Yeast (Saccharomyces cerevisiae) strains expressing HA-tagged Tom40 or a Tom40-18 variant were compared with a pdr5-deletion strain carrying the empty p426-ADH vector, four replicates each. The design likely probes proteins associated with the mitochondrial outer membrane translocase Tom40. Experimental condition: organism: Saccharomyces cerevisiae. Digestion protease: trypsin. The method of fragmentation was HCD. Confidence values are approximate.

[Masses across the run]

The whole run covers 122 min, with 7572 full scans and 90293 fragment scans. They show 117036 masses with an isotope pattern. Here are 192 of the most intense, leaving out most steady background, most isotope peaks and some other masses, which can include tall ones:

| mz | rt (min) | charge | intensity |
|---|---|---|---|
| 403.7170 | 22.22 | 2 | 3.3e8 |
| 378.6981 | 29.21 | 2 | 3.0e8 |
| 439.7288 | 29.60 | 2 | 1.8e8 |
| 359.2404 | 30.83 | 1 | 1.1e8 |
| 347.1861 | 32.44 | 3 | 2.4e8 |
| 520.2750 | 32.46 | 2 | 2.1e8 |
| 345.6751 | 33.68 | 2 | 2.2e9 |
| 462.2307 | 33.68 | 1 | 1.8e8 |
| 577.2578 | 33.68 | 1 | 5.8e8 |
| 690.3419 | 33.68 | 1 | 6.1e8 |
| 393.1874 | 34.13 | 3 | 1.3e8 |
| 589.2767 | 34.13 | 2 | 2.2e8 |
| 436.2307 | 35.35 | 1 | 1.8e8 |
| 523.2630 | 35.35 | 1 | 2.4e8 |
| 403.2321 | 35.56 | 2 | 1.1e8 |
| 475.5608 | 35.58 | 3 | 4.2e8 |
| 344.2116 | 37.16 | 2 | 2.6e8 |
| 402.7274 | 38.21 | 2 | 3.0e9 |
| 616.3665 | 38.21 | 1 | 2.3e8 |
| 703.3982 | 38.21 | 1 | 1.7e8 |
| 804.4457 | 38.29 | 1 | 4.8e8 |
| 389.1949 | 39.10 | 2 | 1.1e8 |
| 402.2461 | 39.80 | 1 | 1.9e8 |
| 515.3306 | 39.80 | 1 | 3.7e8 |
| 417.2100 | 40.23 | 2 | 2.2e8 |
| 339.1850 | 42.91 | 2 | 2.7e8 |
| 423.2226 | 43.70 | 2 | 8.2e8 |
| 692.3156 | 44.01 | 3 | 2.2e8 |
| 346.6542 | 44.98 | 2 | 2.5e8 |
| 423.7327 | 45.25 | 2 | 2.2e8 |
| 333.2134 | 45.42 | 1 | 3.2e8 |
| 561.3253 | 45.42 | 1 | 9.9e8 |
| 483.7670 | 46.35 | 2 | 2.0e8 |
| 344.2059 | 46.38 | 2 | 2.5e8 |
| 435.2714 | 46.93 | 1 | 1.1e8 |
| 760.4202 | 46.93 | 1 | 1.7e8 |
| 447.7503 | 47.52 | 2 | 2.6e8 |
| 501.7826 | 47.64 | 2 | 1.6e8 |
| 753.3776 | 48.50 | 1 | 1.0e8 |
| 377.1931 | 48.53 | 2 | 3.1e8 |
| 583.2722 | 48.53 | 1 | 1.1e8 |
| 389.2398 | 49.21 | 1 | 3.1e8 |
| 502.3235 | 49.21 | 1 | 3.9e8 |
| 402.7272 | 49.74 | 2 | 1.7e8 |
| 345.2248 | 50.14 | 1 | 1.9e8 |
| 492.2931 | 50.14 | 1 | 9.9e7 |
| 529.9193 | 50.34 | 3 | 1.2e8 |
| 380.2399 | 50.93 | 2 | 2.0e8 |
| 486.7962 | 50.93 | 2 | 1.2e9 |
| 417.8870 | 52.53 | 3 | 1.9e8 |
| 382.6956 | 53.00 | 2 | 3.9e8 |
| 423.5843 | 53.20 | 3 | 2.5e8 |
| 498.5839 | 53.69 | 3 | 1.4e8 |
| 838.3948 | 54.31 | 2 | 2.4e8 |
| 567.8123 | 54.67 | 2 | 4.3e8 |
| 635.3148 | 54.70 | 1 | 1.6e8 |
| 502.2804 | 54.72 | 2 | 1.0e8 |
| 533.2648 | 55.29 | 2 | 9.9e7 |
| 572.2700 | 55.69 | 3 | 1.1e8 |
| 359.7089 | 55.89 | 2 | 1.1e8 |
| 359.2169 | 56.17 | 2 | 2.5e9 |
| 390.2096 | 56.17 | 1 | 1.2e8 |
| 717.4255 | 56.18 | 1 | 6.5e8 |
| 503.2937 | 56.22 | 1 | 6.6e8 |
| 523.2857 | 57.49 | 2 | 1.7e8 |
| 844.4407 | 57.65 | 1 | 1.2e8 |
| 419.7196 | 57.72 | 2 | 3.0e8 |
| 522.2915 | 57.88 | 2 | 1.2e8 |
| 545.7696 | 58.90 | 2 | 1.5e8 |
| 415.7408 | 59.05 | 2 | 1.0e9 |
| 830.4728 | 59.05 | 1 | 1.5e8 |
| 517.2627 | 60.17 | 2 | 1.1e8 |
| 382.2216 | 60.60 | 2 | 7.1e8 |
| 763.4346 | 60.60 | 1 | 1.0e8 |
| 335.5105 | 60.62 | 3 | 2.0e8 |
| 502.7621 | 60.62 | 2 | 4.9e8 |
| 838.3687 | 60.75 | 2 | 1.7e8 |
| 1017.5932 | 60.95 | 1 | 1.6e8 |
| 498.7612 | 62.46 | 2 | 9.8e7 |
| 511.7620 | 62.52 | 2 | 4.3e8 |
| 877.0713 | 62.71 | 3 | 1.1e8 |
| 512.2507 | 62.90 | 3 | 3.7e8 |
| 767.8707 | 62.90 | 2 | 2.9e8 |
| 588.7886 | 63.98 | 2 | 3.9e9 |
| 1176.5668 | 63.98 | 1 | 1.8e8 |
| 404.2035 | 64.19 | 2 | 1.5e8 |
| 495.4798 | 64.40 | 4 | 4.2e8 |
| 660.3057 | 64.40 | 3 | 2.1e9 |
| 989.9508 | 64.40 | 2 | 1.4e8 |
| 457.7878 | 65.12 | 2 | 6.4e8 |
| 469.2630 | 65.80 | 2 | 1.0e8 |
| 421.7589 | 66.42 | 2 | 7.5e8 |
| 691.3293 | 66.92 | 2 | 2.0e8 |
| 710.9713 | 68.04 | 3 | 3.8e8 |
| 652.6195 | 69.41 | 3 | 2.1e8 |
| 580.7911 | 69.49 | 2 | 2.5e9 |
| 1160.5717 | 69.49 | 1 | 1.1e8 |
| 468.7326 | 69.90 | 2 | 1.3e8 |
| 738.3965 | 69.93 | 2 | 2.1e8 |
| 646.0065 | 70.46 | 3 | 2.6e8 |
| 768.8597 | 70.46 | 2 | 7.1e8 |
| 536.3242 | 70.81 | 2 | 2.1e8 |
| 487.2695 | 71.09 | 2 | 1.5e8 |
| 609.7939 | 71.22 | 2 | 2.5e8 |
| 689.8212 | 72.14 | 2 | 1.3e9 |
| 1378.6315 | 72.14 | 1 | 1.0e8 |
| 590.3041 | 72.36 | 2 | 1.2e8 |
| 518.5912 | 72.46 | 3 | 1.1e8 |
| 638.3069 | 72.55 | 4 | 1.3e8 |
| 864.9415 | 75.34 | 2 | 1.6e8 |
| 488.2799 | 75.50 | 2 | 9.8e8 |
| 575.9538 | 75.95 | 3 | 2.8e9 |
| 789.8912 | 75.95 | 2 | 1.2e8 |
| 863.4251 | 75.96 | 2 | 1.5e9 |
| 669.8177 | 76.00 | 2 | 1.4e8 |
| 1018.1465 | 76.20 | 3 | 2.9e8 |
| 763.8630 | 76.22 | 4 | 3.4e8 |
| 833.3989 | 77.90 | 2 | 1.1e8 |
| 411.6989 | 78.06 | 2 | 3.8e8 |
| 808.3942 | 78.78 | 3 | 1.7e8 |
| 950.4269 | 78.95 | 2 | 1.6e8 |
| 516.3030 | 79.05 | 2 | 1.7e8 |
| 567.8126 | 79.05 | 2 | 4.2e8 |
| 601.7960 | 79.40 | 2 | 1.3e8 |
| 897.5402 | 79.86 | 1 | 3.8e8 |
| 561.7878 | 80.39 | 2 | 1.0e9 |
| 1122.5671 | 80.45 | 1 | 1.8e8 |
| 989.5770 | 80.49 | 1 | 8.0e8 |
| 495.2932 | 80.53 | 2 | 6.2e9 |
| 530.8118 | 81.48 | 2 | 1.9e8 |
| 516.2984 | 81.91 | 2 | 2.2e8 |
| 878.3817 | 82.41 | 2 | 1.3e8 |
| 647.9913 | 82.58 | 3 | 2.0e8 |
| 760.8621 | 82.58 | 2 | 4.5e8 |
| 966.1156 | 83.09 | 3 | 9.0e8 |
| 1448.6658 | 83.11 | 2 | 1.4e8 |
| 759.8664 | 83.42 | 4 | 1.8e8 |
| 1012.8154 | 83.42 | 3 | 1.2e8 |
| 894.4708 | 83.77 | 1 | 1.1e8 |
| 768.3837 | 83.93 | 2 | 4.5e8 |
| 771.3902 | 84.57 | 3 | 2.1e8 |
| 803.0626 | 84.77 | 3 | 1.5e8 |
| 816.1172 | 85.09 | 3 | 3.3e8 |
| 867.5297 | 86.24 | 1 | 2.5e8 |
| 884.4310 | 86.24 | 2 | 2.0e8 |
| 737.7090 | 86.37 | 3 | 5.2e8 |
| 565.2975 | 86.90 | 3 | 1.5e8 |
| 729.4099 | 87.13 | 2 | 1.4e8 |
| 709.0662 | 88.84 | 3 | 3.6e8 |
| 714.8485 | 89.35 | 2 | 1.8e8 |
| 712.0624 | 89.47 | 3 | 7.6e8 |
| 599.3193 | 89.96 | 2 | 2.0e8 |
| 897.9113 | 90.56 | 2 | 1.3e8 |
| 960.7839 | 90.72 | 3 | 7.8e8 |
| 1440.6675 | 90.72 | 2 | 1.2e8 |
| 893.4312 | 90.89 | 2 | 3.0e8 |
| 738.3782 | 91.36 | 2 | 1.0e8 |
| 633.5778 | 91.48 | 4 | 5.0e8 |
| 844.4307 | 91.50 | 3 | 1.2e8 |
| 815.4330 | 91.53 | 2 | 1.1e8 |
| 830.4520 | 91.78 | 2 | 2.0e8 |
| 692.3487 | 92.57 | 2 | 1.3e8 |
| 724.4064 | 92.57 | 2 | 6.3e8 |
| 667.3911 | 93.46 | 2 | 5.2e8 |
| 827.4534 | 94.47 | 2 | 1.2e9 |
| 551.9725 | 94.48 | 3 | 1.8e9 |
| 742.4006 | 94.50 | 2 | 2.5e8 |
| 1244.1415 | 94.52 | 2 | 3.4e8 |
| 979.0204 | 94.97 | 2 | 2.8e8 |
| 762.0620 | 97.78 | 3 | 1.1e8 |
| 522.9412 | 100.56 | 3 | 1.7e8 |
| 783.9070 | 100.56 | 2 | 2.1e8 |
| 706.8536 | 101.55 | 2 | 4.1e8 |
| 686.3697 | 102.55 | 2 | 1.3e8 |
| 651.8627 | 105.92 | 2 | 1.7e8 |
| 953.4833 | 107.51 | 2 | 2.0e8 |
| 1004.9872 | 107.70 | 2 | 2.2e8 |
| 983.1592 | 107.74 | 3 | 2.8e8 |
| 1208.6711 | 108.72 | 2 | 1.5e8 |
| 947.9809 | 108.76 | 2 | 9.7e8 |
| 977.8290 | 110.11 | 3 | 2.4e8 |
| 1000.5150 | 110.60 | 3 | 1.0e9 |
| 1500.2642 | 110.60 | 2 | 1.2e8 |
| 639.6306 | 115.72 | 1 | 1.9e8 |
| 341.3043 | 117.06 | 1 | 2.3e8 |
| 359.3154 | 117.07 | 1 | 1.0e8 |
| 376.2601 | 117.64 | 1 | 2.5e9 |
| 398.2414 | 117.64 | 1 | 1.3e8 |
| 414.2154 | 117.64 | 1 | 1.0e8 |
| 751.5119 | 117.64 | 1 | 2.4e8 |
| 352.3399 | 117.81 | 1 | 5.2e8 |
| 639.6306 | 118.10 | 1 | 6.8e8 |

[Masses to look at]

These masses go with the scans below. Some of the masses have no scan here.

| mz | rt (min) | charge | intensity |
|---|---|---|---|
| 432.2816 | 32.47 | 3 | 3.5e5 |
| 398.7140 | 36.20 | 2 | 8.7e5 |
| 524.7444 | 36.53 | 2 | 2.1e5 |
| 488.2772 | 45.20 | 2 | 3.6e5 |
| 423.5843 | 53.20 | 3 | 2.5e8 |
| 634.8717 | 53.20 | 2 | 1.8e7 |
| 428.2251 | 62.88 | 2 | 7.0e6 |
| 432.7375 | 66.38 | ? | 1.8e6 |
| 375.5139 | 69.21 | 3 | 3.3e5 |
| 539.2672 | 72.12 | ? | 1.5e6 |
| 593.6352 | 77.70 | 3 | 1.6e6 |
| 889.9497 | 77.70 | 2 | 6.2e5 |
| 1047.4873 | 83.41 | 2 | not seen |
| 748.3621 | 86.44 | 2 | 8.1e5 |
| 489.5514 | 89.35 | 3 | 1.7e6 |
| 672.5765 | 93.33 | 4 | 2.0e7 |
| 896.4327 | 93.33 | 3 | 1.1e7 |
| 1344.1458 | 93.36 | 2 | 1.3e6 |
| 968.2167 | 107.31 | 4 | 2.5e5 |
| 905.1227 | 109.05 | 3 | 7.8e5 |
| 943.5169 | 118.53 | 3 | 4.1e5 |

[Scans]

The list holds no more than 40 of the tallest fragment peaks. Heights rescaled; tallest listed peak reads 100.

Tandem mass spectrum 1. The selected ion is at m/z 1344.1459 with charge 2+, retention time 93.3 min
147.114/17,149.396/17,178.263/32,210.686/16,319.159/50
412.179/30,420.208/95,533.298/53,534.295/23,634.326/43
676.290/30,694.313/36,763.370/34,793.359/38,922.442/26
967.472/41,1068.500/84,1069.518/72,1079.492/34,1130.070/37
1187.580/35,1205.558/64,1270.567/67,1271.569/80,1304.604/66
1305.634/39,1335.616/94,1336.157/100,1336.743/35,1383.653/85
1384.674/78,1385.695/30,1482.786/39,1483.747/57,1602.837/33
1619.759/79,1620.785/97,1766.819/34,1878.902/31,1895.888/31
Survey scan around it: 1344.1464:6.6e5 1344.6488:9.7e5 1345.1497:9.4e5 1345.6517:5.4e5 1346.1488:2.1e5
Matched peaks: y1 +K = 147.114, y3 +GD = 319.159, y4 +T = 420.208, y5 +L = 533.298, y7 +ET = 763.370, y9 +GF = 967.472, y12 +SDT = 1270.567, y13 +L = 1383.653, b6 = 694.313, b7 +V = 793.359, b9 +QF = 1068.500, b10 +H = 1205.558, b11 +V = 1304.604, b14 +LSD = 1619.759, b4-H2O = 412.179, b6-H2O = 676.290, precursor-NH3²⁺ = 1335.616, y12 13C = 1271.569
Candidates, best first: {"EGKDTYVQFHVLSDTGFETLTGDK": "99%"}

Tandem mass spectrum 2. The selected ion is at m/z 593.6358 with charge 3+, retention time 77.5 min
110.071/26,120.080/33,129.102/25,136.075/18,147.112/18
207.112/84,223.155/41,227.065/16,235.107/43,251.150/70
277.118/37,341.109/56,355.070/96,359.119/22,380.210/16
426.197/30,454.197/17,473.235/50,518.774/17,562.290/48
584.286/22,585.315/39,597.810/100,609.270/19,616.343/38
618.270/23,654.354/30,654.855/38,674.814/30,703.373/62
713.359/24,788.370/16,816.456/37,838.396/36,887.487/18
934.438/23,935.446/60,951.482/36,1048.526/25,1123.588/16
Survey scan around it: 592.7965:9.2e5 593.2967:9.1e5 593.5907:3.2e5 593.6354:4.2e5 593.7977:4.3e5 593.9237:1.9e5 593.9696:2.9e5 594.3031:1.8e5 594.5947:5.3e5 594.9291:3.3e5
Matched peaks: y5 = 616.343, y6 +S = 703.373, y7 +L = 816.456, y9²⁺ +GY = 518.774, y10 +S = 1123.588, y10²⁺ = 562.290, y11²⁺ +A = 597.810, y12²⁺ +I = 654.354, b3 +EDN = 359.119, b2-H2O = 227.065, b3-H2O = 341.109, b4-H2O = 454.197, Y immonium = 136.075, y12²⁺ 13C = 654.855
Candidates, best first: {"EDNLIASGYLSPEKSR": "99%"}

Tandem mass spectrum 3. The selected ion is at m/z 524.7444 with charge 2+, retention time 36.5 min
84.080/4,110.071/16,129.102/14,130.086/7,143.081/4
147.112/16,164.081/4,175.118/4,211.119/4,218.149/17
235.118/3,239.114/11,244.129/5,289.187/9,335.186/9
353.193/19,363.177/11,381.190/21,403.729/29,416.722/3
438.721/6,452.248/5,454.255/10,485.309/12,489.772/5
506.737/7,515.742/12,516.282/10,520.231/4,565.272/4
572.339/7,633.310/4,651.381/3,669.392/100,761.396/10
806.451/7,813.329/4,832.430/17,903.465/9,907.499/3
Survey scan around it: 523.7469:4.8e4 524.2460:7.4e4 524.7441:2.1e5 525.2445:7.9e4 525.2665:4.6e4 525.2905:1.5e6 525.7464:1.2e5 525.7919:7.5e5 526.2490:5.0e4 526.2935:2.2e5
Matched peaks: y1 +K = 147.112, y4 +DEE = 520.231, y5 +I = 633.310, y6 +K = 761.396, y7²⁺ +D = 438.721, y1-H2O = 129.102, y1-NH3 = 130.086, precursor-H2O²⁺ = 515.742, K-NH3 immonium = 84.080
Candidates, best first: {"GDDKIDEEK": "90%"}
Apparently also in the isolation window: AATHPSPVAAK [z=2] - b2 = 143.081, y2 = 218.149, b3 = 244.129, y3 = 289.187, b4 = 381.190, y5 = 485.309, b6 = 565.272, y6 = 572.339, y7 = 669.392, y8 = 806.451, b9 = 832.430, b10 = 903.465, y9 = 907.499

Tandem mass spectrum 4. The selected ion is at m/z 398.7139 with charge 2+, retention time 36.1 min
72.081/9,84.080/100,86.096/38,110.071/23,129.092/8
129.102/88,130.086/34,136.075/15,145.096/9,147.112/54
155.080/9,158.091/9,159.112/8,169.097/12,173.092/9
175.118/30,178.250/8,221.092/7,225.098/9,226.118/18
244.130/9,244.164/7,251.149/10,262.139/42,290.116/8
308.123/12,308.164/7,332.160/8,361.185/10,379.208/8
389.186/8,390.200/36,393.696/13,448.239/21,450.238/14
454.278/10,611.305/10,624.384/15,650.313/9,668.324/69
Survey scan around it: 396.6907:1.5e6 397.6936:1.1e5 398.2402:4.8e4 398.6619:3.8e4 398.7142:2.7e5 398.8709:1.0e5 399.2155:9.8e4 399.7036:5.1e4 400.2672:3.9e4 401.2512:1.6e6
Matched peaks: y1 +K = 147.112, y2 +D = 262.139, y4 +SV = 448.239, y5 +Y = 611.305, y6 +G = 668.324, b6 = 650.313, y1-H2O = 129.102, y1-NH3 = 130.086, y2-H2O = 244.130, b2-NH3 = 169.097, b3-NH3 = 332.160, precursor-NH3²⁺ = 390.200, internal GYS-H2O = 290.116, internal GYS = 308.123, V immonium = 72.081, K-NH3 immonium = 84.080, Y immonium = 136.075
Candidates, best first: {"KGYSVDK": "99%"}

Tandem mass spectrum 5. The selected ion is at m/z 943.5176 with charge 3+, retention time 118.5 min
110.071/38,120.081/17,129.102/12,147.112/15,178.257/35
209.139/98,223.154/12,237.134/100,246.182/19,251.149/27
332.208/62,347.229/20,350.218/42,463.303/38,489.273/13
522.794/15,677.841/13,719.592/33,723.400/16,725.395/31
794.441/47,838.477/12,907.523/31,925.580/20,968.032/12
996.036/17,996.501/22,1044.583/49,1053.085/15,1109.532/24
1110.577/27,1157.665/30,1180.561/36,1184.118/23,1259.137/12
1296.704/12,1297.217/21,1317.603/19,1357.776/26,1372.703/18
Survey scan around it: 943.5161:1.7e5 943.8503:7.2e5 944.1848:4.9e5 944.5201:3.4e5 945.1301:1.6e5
Matched peaks: y1 +K = 147.112, y2 +V = 246.182, y3 +T = 347.229, y7 = 723.400, y8 +A = 794.441, y9 +I = 907.523, y10 +H = 1044.583, y10²⁺ = 522.794, y11 +L = 1157.665, y13 +SL = 1357.776, y20²⁺ = 996.036, y25²⁺ = 1296.704, b2 +HV = 237.134, b3 +L = 350.218, b4 +I = 463.303, b6 +FD = 725.395, b7 +L = 838.477, b11 = 1110.577, b13 +FD = 1372.703, y1-H2O = 129.102, b3-H2O = 332.208, b13-H2O²⁺ = 677.841, a2 = 209.139, internal LH-CO = 223.154, internal LH = 251.149, internal LIFD = 489.273, H immonium = 110.071, F immonium = 120.081
Candidates, best first: {"HVLIFDLGGGTFDVSLLHIAGGVYTVK": "99%"}

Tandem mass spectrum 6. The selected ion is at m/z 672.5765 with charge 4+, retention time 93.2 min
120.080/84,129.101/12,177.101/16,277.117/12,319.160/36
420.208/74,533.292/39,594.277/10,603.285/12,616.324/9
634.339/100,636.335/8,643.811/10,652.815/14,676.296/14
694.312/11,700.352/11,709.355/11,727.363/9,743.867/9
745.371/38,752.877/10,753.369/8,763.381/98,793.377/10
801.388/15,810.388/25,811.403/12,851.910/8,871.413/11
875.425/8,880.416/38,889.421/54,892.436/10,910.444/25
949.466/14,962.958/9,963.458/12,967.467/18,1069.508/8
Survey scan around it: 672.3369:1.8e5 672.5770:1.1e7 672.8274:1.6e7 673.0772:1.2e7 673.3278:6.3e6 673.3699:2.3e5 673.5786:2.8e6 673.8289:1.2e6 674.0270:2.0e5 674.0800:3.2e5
Same neutral mass as scan 1, at another charge and at about the same time. Recurring here: that scan's b6, b7, y3, y4, y5, y7 and y9.
Matched peaks: y3 +GDK = 319.160, y4 +T = 420.208, y5 +L = 533.292, y6 +T = 634.339, y7 +E = 763.381, y8 +F = 910.444, y9 +G = 967.467, y20³⁺ = 753.369, b6 = 694.312, b7 +V = 793.377, b10²⁺ +QFH = 603.285, b11²⁺ +V = 652.815, b12²⁺ +L = 709.355, b13²⁺ +S = 752.877, b14²⁺ +D = 810.388, b16²⁺ +TG = 889.421, b17²⁺ +F = 962.958, y1-H2O = 129.101, y6-H2O = 616.324, y7-H2O = 745.371, y8-H2O = 892.436, y9-H2O = 949.466, y16-NH3²⁺ = 875.425, b6-H2O = 676.296, b10-H2O²⁺ = 594.277, b11-H2O²⁺ = 643.811, b12-H2O²⁺ = 700.352, b13-H2O²⁺ = 743.867, b14-H2O²⁺ = 801.388, b15-H2O²⁺ = 851.910, b16-H2O²⁺ = 880.416, internal FE = 277.117, F immonium = 120.080, b17²⁺ 13C = 963.458
Candidates, best first: {"EGKDTYVQFHVLSDTGFETLTGDK": "99%"}

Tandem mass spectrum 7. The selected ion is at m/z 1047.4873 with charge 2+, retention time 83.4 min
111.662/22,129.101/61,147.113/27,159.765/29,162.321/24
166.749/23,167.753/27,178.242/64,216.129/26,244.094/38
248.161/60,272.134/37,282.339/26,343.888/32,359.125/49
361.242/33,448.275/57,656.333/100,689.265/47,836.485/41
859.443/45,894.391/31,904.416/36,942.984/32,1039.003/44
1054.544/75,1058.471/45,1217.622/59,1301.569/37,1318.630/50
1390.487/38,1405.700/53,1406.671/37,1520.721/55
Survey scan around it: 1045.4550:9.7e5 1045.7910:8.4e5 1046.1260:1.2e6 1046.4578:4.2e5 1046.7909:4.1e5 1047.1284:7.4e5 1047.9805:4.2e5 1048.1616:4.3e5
Matched peaks: y1 +K = 147.113, y2 +T = 248.161, y3 +L = 361.242, y4 +S = 448.275, y8 = 836.485, y10 +SM = 1054.544, y11 +Y = 1217.622, y13 +ST = 1405.700, y14 +D = 1520.721, b2 +DQ = 244.094, b3 +D = 359.125, b6 +SKD = 689.265, y1-H2O = 129.101
Candidates, best first: {"DQDSKDSTYSMSSTLSLTK": "90%"}

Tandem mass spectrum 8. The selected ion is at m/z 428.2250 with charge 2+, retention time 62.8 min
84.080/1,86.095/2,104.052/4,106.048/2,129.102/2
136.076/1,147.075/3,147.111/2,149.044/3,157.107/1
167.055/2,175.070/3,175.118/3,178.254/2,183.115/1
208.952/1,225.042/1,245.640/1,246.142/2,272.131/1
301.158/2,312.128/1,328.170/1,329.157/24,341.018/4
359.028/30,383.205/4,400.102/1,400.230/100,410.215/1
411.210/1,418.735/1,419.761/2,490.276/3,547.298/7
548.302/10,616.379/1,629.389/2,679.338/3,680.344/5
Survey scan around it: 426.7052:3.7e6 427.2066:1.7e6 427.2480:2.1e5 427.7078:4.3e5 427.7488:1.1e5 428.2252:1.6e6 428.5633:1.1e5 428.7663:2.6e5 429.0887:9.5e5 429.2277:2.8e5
Matched peaks: -
Candidates, best first: no confident match

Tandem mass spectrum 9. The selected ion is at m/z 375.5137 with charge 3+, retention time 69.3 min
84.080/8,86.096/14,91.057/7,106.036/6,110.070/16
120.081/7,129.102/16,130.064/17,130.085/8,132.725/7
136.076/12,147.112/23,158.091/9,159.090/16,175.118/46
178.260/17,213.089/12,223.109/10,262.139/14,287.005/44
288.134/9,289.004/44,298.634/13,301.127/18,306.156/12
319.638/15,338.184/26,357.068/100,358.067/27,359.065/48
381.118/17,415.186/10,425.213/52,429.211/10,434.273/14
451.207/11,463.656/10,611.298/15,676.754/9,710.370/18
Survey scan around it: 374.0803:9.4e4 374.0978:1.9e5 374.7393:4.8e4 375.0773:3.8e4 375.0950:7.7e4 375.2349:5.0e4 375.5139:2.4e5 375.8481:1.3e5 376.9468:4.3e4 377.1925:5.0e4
Matched peaks: y1 +R = 175.118, y2 +Y = 338.184, y3 +S = 425.213, y4 +W = 611.298, y4²⁺ = 306.156, y5 +V = 710.370, y1-NH3 = 158.091, H immonium = 110.070, Y immonium = 136.076, W immonium = 159.090
Candidates, best first: {"NYHVWSYR": "99%"}

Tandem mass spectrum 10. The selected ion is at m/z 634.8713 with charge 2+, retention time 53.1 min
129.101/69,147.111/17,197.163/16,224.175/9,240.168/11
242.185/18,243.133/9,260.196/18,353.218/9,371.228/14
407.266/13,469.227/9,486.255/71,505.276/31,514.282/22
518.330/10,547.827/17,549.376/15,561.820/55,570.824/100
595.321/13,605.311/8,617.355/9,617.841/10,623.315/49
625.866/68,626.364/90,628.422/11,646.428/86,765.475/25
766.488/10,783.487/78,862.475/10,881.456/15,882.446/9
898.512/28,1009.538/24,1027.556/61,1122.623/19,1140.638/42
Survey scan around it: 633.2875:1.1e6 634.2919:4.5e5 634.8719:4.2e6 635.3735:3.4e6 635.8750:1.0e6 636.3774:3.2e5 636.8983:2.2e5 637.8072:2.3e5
Matched peaks: y1 +K = 147.111, y2 +L = 260.196, y3 +F = 407.266, y4 +K(me) = 549.376, y5 +P = 646.428, y6 +H = 783.487, y7 +D = 898.512, y8 +E = 1027.556, y8²⁺ = 514.282, y9 +L = 1140.638, y9²⁺ = 570.824, b2 +KL = 242.185, b3 +E = 371.228, b4 +D = 486.255, b5 +H = 623.315, b7 +PK(me) = 862.475, b8 +F = 1009.538, b8²⁺ = 505.276, b9 +L = 1122.623, b9²⁺ = 561.820, y1-H2O = 129.101, b2-H2O = 224.175, b3-H2O = 353.218, b4-NH3 = 469.227, b5-H2O = 605.311, a5 = 595.321, precursor-H2O²⁺ = 625.866, precursor-NH3²⁺ = 626.364, internal PK(me) = 240.168, internal LE = 243.133
Candidates, best first: {"KLEDHPK(me)FLK": "90%"}

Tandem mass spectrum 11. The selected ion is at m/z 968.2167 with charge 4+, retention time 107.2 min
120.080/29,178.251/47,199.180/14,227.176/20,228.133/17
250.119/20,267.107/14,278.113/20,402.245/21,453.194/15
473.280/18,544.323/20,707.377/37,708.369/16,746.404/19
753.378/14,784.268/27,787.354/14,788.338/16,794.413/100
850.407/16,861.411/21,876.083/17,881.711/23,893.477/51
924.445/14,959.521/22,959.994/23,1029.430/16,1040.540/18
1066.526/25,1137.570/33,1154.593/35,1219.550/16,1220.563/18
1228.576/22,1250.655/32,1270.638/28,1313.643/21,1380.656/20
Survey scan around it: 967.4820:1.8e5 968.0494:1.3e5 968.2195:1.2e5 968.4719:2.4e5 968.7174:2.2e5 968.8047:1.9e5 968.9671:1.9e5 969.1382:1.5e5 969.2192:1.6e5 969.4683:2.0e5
Matched peaks: y4 = 402.245, y5 +A = 473.280, y6 +A = 544.323, y7 +Y = 707.377, y8 +S = 794.413, y9 +V = 893.477, y10 +F = 1040.540, y11 +N = 1154.593, b2 +EH = 267.107, b10 = 1029.430, b16²⁺ = 788.338, b24²⁺ = 1228.576, y11-NH3 = 1137.570, y12-NH3 = 1250.655, b24-H2O²⁺ = 1219.550, internal LN = 228.133, internal NY-CO = 250.119, internal NY = 278.113, F immonium = 120.080
Candidates, best first: {"EHAMGAIM(ox)N(deam)GISAFGANYKPYGGTFLNFVSYAAGAVR": "35%", "EHAM(ox)GAIMN(deam)GISAFGANYKPYGGTFLNFVSYAAGAVR": "35%"}
The site of the modification is ambiguous.

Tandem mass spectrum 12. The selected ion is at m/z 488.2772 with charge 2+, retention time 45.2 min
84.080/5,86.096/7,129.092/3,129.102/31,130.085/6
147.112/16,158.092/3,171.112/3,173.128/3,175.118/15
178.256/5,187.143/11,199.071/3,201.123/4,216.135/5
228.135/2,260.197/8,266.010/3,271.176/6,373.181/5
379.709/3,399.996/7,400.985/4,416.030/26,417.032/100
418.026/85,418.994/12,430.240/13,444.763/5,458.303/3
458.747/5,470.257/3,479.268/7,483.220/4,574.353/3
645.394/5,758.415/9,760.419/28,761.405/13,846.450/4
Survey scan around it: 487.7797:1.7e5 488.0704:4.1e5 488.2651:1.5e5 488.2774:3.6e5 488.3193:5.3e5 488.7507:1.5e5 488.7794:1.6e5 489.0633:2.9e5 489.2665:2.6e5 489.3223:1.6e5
Matched peaks: y1 +K = 147.112, y2 +I = 260.197, y5 +NSI = 574.353, y6 +A = 645.394, y7 +D = 760.419, y8²⁺ +K = 444.763, b2 +SK = 216.135, y1-H2O = 129.102, y1-NH3 = 130.085, precursor-H2O²⁺ = 479.268, K-NH3 immonium = 84.080, L/I immonium = 86.096
Candidates, best first: {"SKDANSIIK": "99%"}

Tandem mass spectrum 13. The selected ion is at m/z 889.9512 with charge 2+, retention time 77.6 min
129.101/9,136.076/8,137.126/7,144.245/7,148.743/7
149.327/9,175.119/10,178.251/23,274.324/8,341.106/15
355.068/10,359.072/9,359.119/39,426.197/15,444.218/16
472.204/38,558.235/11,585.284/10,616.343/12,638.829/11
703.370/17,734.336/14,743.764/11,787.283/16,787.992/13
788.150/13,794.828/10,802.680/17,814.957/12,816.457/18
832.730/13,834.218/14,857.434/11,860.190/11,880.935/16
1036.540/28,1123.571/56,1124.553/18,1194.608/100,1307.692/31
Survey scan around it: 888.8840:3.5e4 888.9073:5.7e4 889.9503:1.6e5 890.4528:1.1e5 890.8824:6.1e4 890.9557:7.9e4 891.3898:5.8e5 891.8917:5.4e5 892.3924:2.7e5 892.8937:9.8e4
The same neutral mass as scan 2, in a different charge state and at about the same time. Shared peaks include that scan's b3, y5, y6, y7 and y10.
Matched peaks: y1 +R = 175.119, y5 = 616.343, y6 +S = 703.370, y7 +L = 816.457, y9 +GY = 1036.540, y10 +S = 1123.571, y11 +A = 1194.608, y12 +I = 1307.692, b3 +EDN = 359.119, b4 +L = 472.204, b5 +I = 585.284, b3-H2O = 341.106, precursor-H2O²⁺ = 880.935, Y immonium = 136.076
Candidates, best first: {"EDNLIASGYLSPEKSR": "99%"}

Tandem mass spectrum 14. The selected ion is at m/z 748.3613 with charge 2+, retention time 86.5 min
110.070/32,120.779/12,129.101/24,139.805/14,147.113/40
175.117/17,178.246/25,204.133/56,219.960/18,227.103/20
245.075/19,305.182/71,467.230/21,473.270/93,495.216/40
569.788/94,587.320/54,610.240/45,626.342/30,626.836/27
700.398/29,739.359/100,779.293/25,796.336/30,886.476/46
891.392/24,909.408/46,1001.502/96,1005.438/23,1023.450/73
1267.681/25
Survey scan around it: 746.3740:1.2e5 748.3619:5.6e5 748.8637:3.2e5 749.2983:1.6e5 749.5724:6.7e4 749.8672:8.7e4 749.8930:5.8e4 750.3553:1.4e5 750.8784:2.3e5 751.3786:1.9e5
Matched peaks: y1 +K = 147.113, y2 +G = 204.133, y3 +T = 305.182, y5 +PA = 473.270, y6 +N = 587.320, y7 +I = 700.398, y8 +W = 886.476, y9 +D = 1001.502, y10²⁺ +H = 569.788, b2 +ED = 245.075, b4 +LH = 495.216, b5 +D = 610.240, b6 +W = 796.336, b7 +I = 909.408, b8 +N = 1023.450, y1-H2O = 129.101, b7-H2O = 891.392, b8-H2O = 1005.438, precursor-H2O²⁺ = 739.359, H immonium = 110.070
Candidates, best first: {"EDLHDWINPATGK": "99%"}

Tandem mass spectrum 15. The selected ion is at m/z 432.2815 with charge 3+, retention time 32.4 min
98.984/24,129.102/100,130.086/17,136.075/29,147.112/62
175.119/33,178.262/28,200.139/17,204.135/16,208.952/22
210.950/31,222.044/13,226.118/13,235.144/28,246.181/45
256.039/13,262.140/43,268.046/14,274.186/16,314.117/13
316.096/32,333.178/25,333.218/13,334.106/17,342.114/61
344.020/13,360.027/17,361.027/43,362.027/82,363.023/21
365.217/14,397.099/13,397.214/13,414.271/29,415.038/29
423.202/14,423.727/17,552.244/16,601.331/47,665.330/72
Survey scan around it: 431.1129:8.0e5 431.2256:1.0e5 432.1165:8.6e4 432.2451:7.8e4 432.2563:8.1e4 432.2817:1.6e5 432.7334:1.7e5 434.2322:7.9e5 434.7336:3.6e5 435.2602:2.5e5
Matched peaks: -
Candidates, best first: none found

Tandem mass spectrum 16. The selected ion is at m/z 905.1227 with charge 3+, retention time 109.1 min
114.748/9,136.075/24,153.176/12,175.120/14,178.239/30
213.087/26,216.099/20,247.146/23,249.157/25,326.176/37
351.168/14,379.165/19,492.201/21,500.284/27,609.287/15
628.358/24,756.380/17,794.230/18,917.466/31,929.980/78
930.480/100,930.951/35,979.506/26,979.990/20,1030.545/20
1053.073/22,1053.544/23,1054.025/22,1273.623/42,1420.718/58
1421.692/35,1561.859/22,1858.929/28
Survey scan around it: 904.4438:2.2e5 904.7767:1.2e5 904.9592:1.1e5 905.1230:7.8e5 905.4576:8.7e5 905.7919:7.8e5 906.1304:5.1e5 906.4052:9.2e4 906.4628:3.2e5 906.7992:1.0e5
Matched peaks: y1 +R = 175.120, y4 +PID = 500.284, y8 = 917.466, y9 +I = 1030.545, y12 +GDA = 1273.623, y13 +F = 1420.718, y17 = 1858.929, y17²⁺ = 929.980, y18²⁺ +V = 979.506, b3 +SAG = 216.099, b4 +Y = 379.165, b5-H2O = 492.201, a4 = 351.168, internal PD = 213.087, internal VF = 247.146, Y immonium = 136.075, y17²⁺ 13C = 930.480
Candidates, best first: {"SAGYMVFVPDILFGDAISSDKPIDR": "90%"}

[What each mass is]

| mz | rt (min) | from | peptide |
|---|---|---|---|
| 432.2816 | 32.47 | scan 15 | no label |
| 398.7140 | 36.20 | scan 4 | KGYSVDK |
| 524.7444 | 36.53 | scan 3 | GDDKIDEEK |
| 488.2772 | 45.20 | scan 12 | SKDANSIIK |
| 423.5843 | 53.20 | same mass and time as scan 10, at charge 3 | KLEDHPK(me)FLK |
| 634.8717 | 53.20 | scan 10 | KLEDHPK(me)FLK |
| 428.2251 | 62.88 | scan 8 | no label |
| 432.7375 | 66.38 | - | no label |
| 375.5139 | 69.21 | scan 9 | NYHVWSYR |
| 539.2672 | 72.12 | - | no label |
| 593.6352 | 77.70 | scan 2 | EDNLIASGYLSPEKSR |
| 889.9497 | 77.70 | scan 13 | EDNLIASGYLSPEKSR |
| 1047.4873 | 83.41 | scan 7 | DQDSKDSTYSMSSTLSLTK |
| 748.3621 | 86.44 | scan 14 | EDLHDWINPATGK |
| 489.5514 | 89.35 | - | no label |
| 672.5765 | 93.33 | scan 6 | EGKDTYVQFHVLSDTGFETLTGDK |
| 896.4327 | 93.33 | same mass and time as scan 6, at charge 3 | EGKDTYVQFHVLSDTGFETLTGDK |
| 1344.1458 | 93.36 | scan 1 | EGKDTYVQFHVLSDTGFETLTGDK |
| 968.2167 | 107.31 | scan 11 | EHAMGAIM(ox)N(deam)GISAFGANYKPYGGTFLNFVSYAAGAVR (only a guess) |
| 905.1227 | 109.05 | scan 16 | SAGYMVFVPDILFGDAISSDKPIDR |
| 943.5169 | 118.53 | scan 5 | HVLIFDLGGGTFDVSLLHIAGGVYTVK |